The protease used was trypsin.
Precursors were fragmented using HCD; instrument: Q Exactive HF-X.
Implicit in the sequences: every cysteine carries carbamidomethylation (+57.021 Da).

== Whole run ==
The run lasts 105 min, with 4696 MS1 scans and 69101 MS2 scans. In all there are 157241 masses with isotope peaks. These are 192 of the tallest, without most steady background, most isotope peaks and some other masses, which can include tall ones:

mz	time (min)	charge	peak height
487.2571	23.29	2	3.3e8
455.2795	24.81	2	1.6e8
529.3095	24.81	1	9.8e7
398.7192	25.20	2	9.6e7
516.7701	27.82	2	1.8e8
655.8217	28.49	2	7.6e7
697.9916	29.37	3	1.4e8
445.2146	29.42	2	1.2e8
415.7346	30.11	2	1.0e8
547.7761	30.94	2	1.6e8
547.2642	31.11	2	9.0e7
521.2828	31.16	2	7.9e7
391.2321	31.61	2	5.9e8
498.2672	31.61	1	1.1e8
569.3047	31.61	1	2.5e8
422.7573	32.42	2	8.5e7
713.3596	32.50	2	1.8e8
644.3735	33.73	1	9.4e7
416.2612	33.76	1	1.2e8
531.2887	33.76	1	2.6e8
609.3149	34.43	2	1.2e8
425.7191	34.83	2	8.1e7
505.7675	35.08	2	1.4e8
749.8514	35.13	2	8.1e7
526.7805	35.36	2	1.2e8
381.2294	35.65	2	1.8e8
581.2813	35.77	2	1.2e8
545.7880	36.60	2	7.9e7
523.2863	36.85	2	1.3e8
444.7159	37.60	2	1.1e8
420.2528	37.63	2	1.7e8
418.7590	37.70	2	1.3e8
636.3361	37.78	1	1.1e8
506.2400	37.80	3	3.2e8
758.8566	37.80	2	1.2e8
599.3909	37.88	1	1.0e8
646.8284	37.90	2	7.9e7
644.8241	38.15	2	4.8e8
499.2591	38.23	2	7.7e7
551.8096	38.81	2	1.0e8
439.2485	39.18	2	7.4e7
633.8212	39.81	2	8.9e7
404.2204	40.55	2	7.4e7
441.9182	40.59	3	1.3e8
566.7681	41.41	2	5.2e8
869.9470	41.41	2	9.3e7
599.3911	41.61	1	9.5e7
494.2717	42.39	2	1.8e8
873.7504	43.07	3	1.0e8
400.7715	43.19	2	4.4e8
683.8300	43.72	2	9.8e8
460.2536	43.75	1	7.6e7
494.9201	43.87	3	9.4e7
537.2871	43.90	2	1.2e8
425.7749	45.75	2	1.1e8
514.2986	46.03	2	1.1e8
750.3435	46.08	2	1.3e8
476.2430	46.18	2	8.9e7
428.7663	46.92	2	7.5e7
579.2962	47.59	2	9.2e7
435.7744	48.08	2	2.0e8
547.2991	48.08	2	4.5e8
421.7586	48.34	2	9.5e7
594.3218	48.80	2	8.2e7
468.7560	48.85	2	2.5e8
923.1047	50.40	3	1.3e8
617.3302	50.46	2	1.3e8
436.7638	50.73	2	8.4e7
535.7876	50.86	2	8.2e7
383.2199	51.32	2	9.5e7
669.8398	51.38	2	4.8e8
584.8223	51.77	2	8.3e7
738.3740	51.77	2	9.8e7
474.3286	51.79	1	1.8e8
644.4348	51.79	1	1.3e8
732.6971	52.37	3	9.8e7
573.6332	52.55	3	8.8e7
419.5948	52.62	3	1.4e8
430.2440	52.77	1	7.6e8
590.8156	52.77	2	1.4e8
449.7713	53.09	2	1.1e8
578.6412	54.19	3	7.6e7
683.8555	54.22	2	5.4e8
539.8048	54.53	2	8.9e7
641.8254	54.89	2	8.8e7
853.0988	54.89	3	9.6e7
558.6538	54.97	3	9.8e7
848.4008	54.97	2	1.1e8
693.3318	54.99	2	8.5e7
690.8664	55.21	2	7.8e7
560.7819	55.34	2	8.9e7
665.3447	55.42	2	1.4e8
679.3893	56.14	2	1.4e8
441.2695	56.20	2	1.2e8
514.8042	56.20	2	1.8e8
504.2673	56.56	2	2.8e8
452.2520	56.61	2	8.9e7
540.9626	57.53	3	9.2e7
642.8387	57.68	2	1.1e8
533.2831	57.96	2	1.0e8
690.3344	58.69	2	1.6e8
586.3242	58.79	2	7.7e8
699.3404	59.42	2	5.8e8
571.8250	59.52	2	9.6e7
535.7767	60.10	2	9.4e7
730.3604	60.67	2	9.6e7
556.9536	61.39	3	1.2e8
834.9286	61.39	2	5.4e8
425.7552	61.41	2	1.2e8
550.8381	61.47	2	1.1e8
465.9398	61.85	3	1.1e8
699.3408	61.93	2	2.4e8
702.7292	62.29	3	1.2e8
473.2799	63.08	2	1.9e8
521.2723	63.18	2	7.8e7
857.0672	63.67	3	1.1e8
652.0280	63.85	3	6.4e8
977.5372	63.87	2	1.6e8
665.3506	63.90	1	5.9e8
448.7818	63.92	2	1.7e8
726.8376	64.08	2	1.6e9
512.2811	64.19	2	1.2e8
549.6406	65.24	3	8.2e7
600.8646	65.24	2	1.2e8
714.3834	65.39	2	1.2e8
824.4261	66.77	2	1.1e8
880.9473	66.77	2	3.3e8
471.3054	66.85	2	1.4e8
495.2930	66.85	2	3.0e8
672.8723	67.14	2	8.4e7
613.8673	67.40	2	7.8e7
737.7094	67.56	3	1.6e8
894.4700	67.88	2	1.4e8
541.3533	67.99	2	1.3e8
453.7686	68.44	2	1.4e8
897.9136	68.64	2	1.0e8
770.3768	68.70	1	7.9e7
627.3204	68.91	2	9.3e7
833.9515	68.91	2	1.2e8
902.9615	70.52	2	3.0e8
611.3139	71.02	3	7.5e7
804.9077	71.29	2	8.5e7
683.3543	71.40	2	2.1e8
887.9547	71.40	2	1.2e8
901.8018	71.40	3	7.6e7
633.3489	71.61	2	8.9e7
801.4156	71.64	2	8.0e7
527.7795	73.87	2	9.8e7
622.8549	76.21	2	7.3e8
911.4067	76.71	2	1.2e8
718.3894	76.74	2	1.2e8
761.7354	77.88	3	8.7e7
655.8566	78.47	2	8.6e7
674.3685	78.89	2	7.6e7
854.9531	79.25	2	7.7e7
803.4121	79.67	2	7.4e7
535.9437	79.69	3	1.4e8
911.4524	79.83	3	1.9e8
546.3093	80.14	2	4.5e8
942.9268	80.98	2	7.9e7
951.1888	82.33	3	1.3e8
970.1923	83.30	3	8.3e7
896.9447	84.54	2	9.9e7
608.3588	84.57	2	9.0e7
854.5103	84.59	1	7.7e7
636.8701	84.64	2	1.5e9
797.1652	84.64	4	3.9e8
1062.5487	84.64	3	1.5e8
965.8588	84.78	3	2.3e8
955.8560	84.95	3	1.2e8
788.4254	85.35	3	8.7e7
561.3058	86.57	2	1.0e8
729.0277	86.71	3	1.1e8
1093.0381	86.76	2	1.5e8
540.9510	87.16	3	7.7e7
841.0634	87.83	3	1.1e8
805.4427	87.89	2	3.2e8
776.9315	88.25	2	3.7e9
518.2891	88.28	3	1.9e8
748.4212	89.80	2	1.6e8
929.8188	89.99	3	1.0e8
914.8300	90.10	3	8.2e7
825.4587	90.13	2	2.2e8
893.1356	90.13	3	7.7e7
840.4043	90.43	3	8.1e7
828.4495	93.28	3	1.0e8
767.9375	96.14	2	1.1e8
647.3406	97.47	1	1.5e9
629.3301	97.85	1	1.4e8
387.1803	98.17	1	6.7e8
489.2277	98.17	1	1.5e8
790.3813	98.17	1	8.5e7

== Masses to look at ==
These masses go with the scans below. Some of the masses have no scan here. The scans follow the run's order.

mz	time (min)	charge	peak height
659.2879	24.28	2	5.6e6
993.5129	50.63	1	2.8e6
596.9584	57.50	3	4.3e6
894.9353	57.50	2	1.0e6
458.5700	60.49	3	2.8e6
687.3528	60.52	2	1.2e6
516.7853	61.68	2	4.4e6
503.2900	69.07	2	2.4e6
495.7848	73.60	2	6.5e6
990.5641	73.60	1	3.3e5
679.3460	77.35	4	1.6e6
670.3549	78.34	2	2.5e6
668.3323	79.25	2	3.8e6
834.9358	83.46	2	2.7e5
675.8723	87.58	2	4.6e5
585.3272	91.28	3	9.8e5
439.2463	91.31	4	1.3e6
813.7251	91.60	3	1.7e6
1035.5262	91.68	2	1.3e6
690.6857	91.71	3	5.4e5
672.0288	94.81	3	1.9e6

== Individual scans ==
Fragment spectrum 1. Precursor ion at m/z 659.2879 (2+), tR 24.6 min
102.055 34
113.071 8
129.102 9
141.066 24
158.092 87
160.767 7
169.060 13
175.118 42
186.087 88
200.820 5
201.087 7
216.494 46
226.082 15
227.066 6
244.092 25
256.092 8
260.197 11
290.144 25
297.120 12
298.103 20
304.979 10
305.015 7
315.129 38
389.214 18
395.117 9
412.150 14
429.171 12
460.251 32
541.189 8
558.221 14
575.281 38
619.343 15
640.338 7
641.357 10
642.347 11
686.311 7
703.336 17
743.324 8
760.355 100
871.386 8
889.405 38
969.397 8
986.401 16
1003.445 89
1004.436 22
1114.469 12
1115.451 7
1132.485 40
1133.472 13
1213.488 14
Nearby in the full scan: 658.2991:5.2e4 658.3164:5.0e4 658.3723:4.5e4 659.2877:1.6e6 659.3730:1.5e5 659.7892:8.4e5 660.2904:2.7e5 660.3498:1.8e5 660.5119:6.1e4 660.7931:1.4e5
Best match: NAENEGQDAVDR
Estimated confidence: secure
Assignments:
  175.118 y1
  290.144 y2
  389.214 y3
  460.251 y4
  575.281 y5
  703.336 y6
  760.355 y7
  889.405 y8
  1003.445 y9
  1132.485 y10
  186.087 b2
  315.129 b3
  429.171 b4
  558.221 b5
  686.311 y6-NH3
  743.324 y7-NH3
  871.386 y8-H2O
  986.401 y9-NH3
  1114.469 y10-H2O
  1115.451 y10-NH3
  169.060 b2-NH3
  297.120 b3-H2O
  298.103 b3-NH3
  412.150 b4-NH3
  541.189 b5-NH3
  158.092 a2
  201.087 AE internal
  226.082 EN-H2O internal
  244.092 EN internal
  102.055 E immonium

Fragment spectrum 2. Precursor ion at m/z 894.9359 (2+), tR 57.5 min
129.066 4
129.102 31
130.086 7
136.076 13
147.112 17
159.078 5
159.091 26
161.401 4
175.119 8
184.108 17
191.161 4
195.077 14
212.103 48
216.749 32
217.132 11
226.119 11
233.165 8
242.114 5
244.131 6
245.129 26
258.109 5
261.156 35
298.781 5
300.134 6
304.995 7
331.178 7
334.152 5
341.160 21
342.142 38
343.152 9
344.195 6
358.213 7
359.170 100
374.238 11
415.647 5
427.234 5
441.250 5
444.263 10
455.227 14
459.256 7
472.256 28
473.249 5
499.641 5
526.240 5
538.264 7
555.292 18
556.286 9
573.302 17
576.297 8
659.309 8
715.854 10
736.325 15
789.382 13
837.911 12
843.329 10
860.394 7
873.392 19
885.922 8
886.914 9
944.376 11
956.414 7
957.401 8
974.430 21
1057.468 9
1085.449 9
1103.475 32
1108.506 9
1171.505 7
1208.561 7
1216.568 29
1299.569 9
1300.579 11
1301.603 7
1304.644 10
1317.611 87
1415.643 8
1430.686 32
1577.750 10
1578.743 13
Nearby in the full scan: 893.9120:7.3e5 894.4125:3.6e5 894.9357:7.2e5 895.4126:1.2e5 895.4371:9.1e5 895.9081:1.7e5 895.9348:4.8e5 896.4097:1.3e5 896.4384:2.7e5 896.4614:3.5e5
Best match: NPFITIETHCSDINK
Estimated confidence: secure
Assignments:
  147.112 y1
  261.156 y2
  374.238 y3
  576.297 y5
  736.325 y6
  873.392 y7
  974.430 y8
  1103.475 y9
  1216.568 y10
  1317.611 y11
  659.309 y11++
  1430.686 y12
  715.854 y12++
  1577.750 y13
  789.382 y13++
  837.911 y14++
  212.103 b2
  359.170 b3
  472.256 b4
  573.302 b5
  1300.579 b11
  1415.643 b12
  129.102 y1-H2O
  130.086 y1-NH3
  244.131 y2-NH3
  956.414 y8-H2O
  957.401 y8-NH3
  1085.449 y9-H2O
  195.077 b2-NH3
  341.160 b3-H2O
  342.142 b3-NH3
  455.227 b4-NH3
  555.292 b5-H2O
  556.286 b5-NH3
  184.108 a2
  331.178 a3
  444.263 a4
  885.922 parent-H2O++
  217.132 PF-CO internal
  245.129 PF internal
  358.213 PFI internal
  459.256 PFIT internal
  1578.743 y13 isotope

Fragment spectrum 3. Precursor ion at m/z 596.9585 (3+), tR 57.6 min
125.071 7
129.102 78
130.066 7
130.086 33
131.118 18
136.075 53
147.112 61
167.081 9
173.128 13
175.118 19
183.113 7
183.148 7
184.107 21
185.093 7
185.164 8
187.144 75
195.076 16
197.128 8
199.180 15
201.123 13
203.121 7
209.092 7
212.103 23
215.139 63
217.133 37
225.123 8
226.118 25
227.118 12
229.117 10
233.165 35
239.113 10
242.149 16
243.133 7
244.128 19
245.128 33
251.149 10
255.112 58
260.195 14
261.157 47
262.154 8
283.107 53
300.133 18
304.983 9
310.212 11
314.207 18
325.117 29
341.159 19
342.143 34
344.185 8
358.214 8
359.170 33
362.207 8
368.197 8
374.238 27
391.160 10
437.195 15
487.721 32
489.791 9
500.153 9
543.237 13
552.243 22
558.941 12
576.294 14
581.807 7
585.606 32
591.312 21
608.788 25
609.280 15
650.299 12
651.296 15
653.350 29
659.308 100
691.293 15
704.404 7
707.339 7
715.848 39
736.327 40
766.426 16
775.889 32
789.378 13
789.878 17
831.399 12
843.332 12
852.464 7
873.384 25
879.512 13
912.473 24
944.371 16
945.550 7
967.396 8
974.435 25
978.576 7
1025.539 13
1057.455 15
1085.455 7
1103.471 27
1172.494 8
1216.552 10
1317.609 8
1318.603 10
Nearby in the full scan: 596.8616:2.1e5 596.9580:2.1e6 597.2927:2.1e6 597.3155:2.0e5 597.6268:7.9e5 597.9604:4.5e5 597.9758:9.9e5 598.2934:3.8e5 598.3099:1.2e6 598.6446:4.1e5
The same neutral mass as scan 2, in a different charge state and at about the same time. Recurring here: scan 2's y7, y8, y9, y10, y11, y11++, y12++ and y13++.
Best match: NPFITIETHCSDINK
Estimated confidence: secure
Assignments:
  147.112 y1
  261.157 y2
  374.238 y3
  576.294 y5
  736.327 y6
  873.384 y7
  437.195 y7++
  974.435 y8
  487.721 y8++
  1103.471 y9
  552.243 y9++
  1216.552 y10
  608.788 y10++
  1317.609 y11
  659.308 y11++
  715.848 y12++
  789.378 y13++
  558.941 y14+++
  212.103 b2
  359.170 b3
  129.102 y1-H2O
  130.086 y1-NH3
  244.128 y2-NH3
  1085.455 y9-H2O
  543.237 y9-H2O++
  650.299 y11-H2O++
  707.339 y12-NH3++
  195.076 b2-NH3
  341.159 b3-H2O
  342.143 b3-NH3
  184.107 a2
  358.214 PFI internal
  362.207 FIT internal
  500.153 HCSD internal
  789.878 y13++ isotope
  1318.603 y11 isotope

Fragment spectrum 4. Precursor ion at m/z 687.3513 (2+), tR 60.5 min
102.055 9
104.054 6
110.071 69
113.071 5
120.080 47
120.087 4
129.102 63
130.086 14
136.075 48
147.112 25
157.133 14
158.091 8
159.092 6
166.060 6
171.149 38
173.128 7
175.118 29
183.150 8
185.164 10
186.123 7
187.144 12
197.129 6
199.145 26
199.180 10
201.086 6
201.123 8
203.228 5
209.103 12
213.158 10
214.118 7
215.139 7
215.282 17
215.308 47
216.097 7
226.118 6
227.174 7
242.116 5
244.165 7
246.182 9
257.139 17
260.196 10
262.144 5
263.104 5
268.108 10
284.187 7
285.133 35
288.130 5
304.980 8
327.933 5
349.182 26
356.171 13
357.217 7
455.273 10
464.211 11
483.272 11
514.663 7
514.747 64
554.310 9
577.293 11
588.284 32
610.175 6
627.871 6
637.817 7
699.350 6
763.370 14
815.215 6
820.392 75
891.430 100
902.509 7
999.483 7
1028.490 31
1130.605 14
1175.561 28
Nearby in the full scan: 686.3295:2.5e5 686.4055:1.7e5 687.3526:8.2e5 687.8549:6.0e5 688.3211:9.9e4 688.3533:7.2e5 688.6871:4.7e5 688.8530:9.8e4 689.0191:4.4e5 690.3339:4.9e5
Best match: VVFHAGWLDSSR
Estimated confidence: secure
Assignments:
  175.118 y1
  349.182 y3
  464.211 y4
  577.293 y5
  763.370 y6
  820.392 y7
  891.430 y8
  1028.490 y9
  514.747 y9++
  1175.561 y10
  588.284 y10++
  637.817 y11++
  199.145 b2
  483.272 b4
  554.310 b5
  158.091 y1-NH3
  171.149 a2
  455.273 a4
  209.103 HA internal
  257.139 FH-CO internal
  285.133 FH internal
  356.171 FHA internal
  110.071 H immonium
  120.080 F immonium
  159.092 W immonium

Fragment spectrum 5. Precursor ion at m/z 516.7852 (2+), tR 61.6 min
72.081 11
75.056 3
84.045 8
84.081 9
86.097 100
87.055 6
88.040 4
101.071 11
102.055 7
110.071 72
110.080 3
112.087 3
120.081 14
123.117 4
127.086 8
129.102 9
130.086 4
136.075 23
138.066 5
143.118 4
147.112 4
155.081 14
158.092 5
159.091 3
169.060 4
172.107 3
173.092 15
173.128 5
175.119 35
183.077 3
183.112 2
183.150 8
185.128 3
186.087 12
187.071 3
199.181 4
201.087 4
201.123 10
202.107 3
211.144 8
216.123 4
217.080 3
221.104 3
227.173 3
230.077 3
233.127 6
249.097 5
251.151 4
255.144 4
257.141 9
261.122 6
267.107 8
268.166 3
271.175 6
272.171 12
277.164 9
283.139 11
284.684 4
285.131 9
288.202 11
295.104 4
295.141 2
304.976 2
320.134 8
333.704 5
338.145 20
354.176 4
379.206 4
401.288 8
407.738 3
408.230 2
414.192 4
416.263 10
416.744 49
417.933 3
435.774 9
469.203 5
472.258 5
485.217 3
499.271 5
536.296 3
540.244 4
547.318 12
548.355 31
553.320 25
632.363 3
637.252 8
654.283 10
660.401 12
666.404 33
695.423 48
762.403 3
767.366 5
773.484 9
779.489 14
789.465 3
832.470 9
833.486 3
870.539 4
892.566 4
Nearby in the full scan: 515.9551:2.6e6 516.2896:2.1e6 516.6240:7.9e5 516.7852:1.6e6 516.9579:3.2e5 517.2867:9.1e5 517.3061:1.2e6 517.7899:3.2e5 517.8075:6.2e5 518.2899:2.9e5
Best match: AEHFFILR
Estimated confidence: secure
Assignments:
  175.119 y1
  288.202 y2
  401.288 y3
  548.355 y4
  695.423 y5
  416.744 y6++
  201.087 b2
  338.145 b3
  485.217 b4
  158.092 y1-NH3
  271.175 y2-NH3
  408.230 y6-NH3++
  472.258 y7-H2O++
  183.077 b2-H2O
  320.134 b3-H2O
  173.092 a2
  199.181 IL-CO internal
  227.173 IL internal
  249.097 EH-H2O internal
  257.141 HF-CO internal
  267.107 EH internal
  285.131 HF internal
  295.141 FF internal
  84.045 E-H2O immonium
  86.097 L/I immonium
  102.055 E immonium
  110.071 H immonium
  112.087 R-NH3 immonium
  120.081 F immonium

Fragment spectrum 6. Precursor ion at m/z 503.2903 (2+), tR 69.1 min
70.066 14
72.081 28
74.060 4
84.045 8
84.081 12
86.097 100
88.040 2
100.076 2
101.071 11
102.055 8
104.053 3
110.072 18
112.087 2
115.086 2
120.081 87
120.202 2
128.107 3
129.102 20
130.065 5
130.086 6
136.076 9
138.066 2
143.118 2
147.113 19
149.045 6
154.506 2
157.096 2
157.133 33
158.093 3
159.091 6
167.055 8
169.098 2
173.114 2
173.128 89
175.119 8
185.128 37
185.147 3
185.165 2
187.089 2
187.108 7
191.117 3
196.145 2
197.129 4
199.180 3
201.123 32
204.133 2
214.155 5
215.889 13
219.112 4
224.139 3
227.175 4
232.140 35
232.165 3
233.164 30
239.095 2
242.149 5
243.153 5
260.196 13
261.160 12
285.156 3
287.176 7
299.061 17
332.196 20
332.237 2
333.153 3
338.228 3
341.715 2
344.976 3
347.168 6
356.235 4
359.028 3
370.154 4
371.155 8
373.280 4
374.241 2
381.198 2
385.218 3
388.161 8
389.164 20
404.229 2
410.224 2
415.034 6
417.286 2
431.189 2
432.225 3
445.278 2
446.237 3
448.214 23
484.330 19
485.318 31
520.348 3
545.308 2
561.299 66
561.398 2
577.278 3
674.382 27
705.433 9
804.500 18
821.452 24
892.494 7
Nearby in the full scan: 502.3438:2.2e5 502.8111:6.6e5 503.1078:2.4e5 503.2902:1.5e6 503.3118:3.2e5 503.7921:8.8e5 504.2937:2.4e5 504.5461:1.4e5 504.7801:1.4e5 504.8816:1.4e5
Best match: LAFILTDGR
Estimated confidence: secure
Assignments:
  175.119 y1
  232.140 y2
  347.168 y3
  448.214 y4
  561.299 y5
  674.382 y6
  821.452 y7
  892.494 y8
  185.128 b2
  332.196 b3
  445.278 b4
  158.093 y1-NH3
  431.189 y4-NH3
  157.133 a2
  417.286 a4
  191.117 AF-CO internal
  199.180 IL-CO internal
  219.112 AF internal
  227.175 IL internal
  233.164 FI-CO internal
  261.160 FI internal
  374.241 FIL internal
  74.060 T immonium
  86.097 L/I immonium
  88.040 D immonium
  112.087 R-NH3 immonium
  120.081 F immonium

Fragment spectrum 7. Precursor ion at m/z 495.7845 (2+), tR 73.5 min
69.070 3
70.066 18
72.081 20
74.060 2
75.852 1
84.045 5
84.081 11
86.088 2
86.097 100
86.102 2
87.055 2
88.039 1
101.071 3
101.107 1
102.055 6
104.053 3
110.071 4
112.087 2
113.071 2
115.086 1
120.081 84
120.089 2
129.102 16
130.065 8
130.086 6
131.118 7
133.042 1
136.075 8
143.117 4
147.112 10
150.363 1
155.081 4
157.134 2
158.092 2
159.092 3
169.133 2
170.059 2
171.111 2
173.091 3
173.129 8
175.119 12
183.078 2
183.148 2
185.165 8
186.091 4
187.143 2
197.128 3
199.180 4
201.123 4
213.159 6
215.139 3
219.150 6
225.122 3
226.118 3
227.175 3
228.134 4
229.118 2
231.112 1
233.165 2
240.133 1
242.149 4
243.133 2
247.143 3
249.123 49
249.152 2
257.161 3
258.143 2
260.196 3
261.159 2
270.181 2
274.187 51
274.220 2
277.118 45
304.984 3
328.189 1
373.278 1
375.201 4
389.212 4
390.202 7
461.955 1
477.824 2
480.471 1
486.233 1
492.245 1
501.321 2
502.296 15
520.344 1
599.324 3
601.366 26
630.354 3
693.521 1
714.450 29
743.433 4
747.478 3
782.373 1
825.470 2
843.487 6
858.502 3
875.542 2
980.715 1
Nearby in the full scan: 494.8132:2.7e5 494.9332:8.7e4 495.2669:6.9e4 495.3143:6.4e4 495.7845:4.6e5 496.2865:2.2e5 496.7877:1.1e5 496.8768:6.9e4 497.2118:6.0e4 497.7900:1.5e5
Best match: FEIVLDVR
Estimated confidence: secure
Assignments:
  175.119 y1
  274.187 y2
  389.212 y3
  502.296 y4
  601.366 y5
  714.450 y6
  843.487 y7
  277.118 b2
  390.202 b3
  158.092 y1-NH3
  257.161 y2-NH3
  249.123 a2
  185.165 IV-CO internal
  201.123 LD-CO internal
  213.159 IV internal
  215.139 EI-CO internal
  225.122 EI-H2O internal
  229.118 LD internal
  243.133 EI internal
  72.081 V immonium
  84.045 E-H2O immonium
  86.097 L/I immonium
  88.039 D immonium
  102.055 E immonium
  112.087 R-NH3 immonium
  120.081 F immonium

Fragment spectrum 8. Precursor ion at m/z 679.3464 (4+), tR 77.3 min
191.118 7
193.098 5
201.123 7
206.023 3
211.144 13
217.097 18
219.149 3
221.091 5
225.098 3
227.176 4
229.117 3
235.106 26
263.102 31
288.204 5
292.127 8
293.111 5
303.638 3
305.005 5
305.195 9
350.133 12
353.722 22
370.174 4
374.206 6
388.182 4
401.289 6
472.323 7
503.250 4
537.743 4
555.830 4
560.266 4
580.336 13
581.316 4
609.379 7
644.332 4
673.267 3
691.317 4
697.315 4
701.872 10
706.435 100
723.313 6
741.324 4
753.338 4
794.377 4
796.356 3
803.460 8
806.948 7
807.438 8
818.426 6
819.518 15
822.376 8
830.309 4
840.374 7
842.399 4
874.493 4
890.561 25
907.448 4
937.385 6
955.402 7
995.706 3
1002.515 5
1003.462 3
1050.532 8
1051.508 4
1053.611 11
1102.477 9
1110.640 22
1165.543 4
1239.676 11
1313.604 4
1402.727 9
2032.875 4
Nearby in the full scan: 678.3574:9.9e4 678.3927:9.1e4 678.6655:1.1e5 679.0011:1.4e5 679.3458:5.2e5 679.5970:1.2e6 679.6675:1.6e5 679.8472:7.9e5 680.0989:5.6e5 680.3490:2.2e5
Best match: FDSGDGVSHTVPIYEGYALPHAILR
Estimated confidence: secure
Assignments:
  288.204 y2
  401.289 y3
  472.323 y4
  609.379 y5
  305.195 y5++
  706.435 y6
  353.722 y6++
  819.518 y7
  890.561 y8
  1053.611 y9
  1110.640 y10
  555.830 y10++
  1239.676 y11
  1402.727 y12
  701.872 y12++
  806.948 y14++
  263.102 b2
  350.133 b3
  1102.477 b11
  822.376 b16-H2O++
  235.106 a2
  193.098 GY-CO internal
  201.123 TV internal
  211.144 PI internal
  221.091 GY internal
  225.098 SH internal
  227.176 IL internal
  292.127 GYA internal
  293.111 YE internal
  374.206 PIY internal
  503.250 PIYE internal

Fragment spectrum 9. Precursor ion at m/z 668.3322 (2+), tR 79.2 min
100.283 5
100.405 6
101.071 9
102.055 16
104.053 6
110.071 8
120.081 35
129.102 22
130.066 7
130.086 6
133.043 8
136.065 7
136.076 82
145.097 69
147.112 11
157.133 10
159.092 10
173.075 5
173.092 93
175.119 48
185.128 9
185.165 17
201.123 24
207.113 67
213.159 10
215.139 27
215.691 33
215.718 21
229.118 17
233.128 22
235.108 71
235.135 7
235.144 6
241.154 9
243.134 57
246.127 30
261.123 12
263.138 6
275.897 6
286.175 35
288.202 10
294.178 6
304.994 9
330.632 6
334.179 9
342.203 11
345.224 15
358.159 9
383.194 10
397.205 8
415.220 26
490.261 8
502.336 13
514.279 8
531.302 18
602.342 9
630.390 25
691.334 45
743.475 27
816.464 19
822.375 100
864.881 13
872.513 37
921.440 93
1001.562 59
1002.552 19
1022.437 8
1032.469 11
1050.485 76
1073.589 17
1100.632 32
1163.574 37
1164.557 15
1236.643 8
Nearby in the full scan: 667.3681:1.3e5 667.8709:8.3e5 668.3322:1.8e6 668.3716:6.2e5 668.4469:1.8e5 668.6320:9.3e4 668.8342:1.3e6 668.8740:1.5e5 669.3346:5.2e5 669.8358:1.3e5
Best match: TALEVMCWGLR
Estimated confidence: secure
Assignments:
  175.119 y1
  288.202 y2
  345.224 y3
  531.302 y4
  691.334 y5
  822.375 y6
  921.440 y7
  1050.485 y8
  1163.574 y9
  173.092 b2
  286.175 b3
  415.220 b4
  514.279 b5
  1032.469 y8-H2O
  397.205 b4-H2O
  145.097 a2
  157.133 AL-CO internal
  185.128 AL internal
  201.123 EV-CO internal
  215.139 LE-CO internal
  229.118 EV internal
  243.134 LE internal
  342.203 LEV internal
  102.055 E immonium
  104.053 M immonium
  133.043 C(cam) immonium
  159.092 W immonium

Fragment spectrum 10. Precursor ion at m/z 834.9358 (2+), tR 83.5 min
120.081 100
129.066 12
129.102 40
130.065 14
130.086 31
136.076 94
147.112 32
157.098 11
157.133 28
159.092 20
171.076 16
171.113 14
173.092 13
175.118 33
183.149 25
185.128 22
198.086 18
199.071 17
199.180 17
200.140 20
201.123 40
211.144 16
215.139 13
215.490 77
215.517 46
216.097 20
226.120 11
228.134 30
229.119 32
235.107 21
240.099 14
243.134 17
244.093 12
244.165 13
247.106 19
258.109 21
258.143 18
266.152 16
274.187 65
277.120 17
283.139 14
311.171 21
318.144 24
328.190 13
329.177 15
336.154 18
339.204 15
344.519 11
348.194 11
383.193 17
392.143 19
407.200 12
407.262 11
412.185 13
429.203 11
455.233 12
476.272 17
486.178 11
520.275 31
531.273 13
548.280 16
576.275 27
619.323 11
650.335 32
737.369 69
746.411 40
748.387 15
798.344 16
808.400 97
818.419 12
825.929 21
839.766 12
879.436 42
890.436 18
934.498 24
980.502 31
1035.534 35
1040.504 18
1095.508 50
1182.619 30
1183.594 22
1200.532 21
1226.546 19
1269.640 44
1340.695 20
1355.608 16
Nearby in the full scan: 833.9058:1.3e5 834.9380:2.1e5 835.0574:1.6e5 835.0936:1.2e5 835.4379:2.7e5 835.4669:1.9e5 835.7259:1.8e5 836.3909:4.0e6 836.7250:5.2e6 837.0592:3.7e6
Best match: QSLASFTSTPIFDVR
Estimated confidence: secure
Assignments:
  175.118 y1
  274.187 y2
  746.411 y6
  934.498 y8
  1035.534 y9
  1182.619 y10
  1269.640 y11
  1340.695 y12
  216.097 b2
  329.177 b3
  198.086 b2-H2O
  199.071 b2-NH3
  311.171 b3-H2O
  383.193 b4-NH3
  825.929 parent-H2O++
  318.144 SFT-H2O internal
  336.154 SFT internal
  120.081 F immonium

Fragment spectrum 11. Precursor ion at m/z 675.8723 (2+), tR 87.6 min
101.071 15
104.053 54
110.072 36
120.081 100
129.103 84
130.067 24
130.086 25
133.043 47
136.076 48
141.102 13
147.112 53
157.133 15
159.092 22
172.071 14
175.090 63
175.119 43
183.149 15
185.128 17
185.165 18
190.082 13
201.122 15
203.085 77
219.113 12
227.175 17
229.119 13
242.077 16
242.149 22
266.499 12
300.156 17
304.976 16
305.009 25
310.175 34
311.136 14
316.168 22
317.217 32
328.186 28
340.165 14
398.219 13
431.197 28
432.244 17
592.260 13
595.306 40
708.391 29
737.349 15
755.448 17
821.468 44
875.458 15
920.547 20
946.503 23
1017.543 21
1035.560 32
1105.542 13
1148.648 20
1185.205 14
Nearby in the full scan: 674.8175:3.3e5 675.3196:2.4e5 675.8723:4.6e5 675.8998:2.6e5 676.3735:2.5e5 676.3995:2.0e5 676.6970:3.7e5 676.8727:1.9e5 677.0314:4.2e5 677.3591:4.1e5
Best match: MALDVLIYDGIK
Estimated confidence: secure
Assignments:
  147.112 y1
  317.217 y3
  432.244 y4
  595.306 y5
  708.391 y6
  821.468 y7
  920.547 y8
  1035.560 y9
  1148.648 y10
  203.085 b2
  316.168 b3
  431.197 b4
  129.103 y1-H2O
  130.086 y1-NH3
  1017.543 y9-H2O
  175.090 a2
  157.133 AL-CO internal
  185.128 AL internal
  201.122 LD-CO internal
  227.175 LI internal
  229.119 LD internal
  300.156 ALD internal
  328.186 LDV internal
  104.053 M immonium
  136.076 Y immonium

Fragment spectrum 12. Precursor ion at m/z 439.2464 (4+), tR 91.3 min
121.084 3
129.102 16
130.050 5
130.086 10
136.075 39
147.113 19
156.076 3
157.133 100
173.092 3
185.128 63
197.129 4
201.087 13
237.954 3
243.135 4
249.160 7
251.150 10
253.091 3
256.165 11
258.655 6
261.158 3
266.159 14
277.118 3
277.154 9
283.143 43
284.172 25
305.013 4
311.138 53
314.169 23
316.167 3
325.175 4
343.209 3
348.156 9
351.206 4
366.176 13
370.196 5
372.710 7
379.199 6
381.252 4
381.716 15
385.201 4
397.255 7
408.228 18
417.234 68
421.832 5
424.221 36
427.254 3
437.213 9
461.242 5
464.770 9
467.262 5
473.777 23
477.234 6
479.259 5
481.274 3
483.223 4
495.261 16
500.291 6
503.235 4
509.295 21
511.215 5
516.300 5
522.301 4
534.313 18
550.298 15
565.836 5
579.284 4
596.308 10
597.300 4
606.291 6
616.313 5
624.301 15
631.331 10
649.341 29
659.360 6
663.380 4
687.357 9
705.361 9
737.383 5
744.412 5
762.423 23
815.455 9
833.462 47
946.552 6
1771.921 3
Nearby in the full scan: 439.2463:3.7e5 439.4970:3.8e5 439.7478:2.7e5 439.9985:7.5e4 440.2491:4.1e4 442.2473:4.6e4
Best match: FYLAELAIALDHLHK
Estimated confidence: secure
Assignments:
  147.113 y1
  284.172 y2
  397.255 y3
  534.313 y4
  649.341 y5
  325.175 y5++
  762.423 y6
  381.716 y6++
  833.462 y7
  417.234 y7++
  946.552 y8
  473.777 y8++
  509.295 y9++
  565.836 y10++
  311.138 b2
  424.221 b3
  495.261 b4
  624.301 b5
  737.383 b6
  129.102 y1-H2O
  130.086 y1-NH3
  266.159 y2-H2O
  516.300 y4-H2O
  631.331 y5-H2O
  316.167 y5-H2O++
  744.412 y6-H2O
  372.710 y6-H2O++
  815.455 y7-H2O
  408.228 y7-H2O++
  464.770 y8-H2O++
  500.291 y9-H2O++
  606.291 b5-H2O
  283.143 a2
  467.262 a4
  596.308 a5
  157.133 LA-CO internal
  173.092 AE-CO internal
  185.128 LA internal
  201.087 AE internal
  243.135 EL internal
  249.160 YL-CO internal
  251.150 HL internal
  253.091 DH internal
  256.165 AIA internal
  277.154 YL internal
  314.169 LAE internal
  366.176 LDH internal
  427.254 LAEL internal
  437.213 ALDH internal
  477.234 YLAE internal
  479.259 LDHL internal
  503.235 DHLH internal
  136.075 Y immonium

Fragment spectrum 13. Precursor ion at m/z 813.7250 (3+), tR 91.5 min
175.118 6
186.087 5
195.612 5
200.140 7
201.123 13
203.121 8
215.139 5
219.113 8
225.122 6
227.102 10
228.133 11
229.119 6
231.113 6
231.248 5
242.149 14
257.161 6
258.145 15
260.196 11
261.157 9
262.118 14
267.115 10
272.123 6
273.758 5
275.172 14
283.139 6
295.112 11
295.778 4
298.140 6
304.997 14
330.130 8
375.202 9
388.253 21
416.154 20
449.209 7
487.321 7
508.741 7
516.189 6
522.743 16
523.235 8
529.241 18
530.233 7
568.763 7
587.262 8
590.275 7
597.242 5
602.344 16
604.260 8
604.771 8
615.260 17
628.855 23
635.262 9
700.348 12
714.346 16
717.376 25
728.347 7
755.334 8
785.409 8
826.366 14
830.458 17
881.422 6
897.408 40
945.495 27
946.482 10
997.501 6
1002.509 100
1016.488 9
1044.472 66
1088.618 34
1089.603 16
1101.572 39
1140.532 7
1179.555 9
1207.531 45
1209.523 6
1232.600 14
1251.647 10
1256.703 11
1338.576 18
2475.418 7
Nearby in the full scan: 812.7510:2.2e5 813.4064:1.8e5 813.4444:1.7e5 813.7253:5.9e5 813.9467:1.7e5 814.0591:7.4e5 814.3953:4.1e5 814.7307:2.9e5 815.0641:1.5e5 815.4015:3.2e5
Best match: YDHLPEAAFYMVGDIDDVIQK
Estimated confidence: secure
Assignments:
  275.172 y2
  388.253 y3
  487.321 y4
  602.344 y5
  717.376 y6
  830.458 y7
  945.495 y8
  1002.509 y9
  1101.572 y10
  1232.600 y11
  416.154 b3
  529.241 b4
  755.334 b6
  826.366 b7
  897.408 b8
  449.209 b8++
  1044.472 b9
  522.743 b9++
  1207.531 b10
  1338.576 b11
  257.161 y2-H2O
  258.145 y2-NH3
  700.348 y6-NH3
  201.123 DI-CO internal
  203.121 MV-CO internal
  219.113 AF internal
  227.102 PE internal
  229.119 DI internal
  231.113 MV internal
  242.149 IQ internal
  267.115 YM-CO internal
  272.123 EAA internal
  295.112 YM internal
  298.140 PEA internal
  330.130 DDV internal

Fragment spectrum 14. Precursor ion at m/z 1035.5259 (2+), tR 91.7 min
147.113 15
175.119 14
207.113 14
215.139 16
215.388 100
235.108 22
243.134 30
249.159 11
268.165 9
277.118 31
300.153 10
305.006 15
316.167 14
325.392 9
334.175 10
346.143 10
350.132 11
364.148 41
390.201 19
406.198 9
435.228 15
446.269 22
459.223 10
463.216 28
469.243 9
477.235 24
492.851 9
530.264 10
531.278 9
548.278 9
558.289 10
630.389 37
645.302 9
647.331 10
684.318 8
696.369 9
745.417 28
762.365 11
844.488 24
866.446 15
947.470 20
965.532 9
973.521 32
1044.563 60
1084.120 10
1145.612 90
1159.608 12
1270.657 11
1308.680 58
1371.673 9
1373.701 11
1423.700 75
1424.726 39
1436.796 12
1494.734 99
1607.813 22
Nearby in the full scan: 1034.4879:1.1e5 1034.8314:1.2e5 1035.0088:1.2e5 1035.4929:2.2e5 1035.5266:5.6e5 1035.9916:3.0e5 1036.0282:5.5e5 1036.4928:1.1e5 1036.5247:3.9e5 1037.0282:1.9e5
Best match: VSFELADYTAEVDALGTLR
Estimated confidence: secure
Assignments:
  175.119 y1
  446.269 y4
  630.389 y6
  745.417 y7
  844.488 y8
  973.521 y9
  1044.563 y10
  1145.612 y11
  1308.680 y12
  1423.700 y13
  1494.734 y14
  1607.813 y15
  334.175 b3
  463.216 b4
  647.331 b6
  762.365 b7
  316.167 b3-H2O
  558.289 b5-H2O
  207.113 SF-CO internal
  215.139 TL internal
  235.108 SF internal
  243.134 EL internal
  277.118 FE internal
  300.153 LAD internal
  350.132 ADY internal
  364.148 SFE internal
  390.201 FEL internal
  477.235 SFEL internal

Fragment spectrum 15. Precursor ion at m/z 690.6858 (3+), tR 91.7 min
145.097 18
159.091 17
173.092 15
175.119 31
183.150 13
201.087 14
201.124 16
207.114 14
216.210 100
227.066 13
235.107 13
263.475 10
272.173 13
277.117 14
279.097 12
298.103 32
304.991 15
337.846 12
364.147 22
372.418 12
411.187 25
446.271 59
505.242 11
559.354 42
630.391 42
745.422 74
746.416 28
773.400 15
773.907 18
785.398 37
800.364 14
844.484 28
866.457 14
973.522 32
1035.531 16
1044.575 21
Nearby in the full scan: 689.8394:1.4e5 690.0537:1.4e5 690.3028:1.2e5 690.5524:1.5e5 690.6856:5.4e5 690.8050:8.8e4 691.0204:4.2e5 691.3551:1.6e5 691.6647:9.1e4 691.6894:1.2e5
Same neutral mass as scan 14, in a different charge state and at about the same time. Recurring here: that scan's y1, y4, y6, y7, y8, y9 and y10.
Best match: VSFELADYTAEVDALGTLR
Estimated confidence: probable
Assignments:
  175.119 y1
  446.271 y4
  559.354 y5
  630.391 y6
  745.422 y7
  844.484 y8
  973.522 y9
  1044.575 y10
  364.147 SFE internal

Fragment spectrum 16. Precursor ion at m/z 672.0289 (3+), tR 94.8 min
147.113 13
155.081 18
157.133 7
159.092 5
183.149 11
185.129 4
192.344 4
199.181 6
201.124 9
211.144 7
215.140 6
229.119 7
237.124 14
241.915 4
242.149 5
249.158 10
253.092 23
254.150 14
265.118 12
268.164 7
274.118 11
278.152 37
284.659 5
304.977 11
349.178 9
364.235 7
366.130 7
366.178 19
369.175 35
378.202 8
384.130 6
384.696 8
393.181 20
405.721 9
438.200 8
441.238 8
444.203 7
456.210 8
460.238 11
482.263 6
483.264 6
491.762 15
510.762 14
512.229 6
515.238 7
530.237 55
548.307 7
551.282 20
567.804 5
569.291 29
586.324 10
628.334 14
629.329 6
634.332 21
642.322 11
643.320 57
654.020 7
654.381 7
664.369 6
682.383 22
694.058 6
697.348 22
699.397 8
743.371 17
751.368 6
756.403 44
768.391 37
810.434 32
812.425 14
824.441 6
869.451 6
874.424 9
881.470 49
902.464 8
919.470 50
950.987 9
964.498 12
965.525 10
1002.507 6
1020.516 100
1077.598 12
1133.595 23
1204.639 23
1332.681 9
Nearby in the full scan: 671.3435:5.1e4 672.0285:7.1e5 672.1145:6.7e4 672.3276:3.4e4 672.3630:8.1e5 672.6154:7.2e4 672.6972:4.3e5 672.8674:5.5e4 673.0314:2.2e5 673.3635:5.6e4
Best match: IPGVN[Deamidated]SLQAITYILHDMK
Estimated confidence: probable
Assignments:
  147.113 y1
  278.152 y2
  393.181 y3
  530.237 y4
  643.320 y5
  756.403 y6
  919.470 y7
  460.238 y7++
  1020.516 y8
  510.762 y8++
  1133.595 y9
  1204.639 y10
  1332.681 y11
  902.464 y16++
  950.987 y17++
  634.332 y17+++
  211.144 b2
  268.164 b3
  482.263 b5
  569.291 b6
  682.383 b7
  810.434 b8
  881.470 b9
  512.229 y4-H2O
  1002.507 y8-H2O
  551.282 b6-H2O
  664.369 b7-H2O
  1077.598 b11-H2O
  183.149 a2
  654.381 a7
  155.081 PG internal
  157.133 AI-CO internal
  185.129 AI internal
  201.124 SL internal
  215.140 IT internal
  237.124 TY-CO internal
  242.149 LQ internal
  253.092 HD internal
  254.150 PGV internal
  265.118 TY internal
  364.235 ILH internal
  366.178 LHD internal
  369.175 PGVN[Deamidated] internal
  378.202 ITY internal
  384.130 HDM internal
  456.210 PGVN[Deamidated]S internal

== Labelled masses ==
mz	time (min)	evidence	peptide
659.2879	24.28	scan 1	NAENEGQDAVDR
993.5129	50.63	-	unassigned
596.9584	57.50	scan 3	NPFITIETHCSDINK
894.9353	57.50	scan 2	NPFITIETHCSDINK
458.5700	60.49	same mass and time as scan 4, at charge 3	VVFHAGWLDSSR
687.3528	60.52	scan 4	VVFHAGWLDSSR
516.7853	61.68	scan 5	AEHFFILR
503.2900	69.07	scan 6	LAFILTDGR
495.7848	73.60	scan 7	FEIVLDVR
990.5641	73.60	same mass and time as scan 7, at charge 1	FEIVLDVR
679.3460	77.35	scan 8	FDSGDGVSHTVPIYEGYALPHAILR
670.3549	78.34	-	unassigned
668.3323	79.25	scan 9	TALEVMCWGLR
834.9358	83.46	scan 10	QSLASFTSTPIFDVR
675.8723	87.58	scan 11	MALDVLIYDGIK
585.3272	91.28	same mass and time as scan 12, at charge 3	FYLAELAIALDHLHK
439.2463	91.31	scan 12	FYLAELAIALDHLHK
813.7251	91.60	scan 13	YDHLPEAAFYMVGDIDDVIQK
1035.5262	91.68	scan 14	VSFELADYTAEVDALGTLR
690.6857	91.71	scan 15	VSFELADYTAEVDALGTLR
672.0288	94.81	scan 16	IPGVN[Deamidated]SLQAITYILHDMK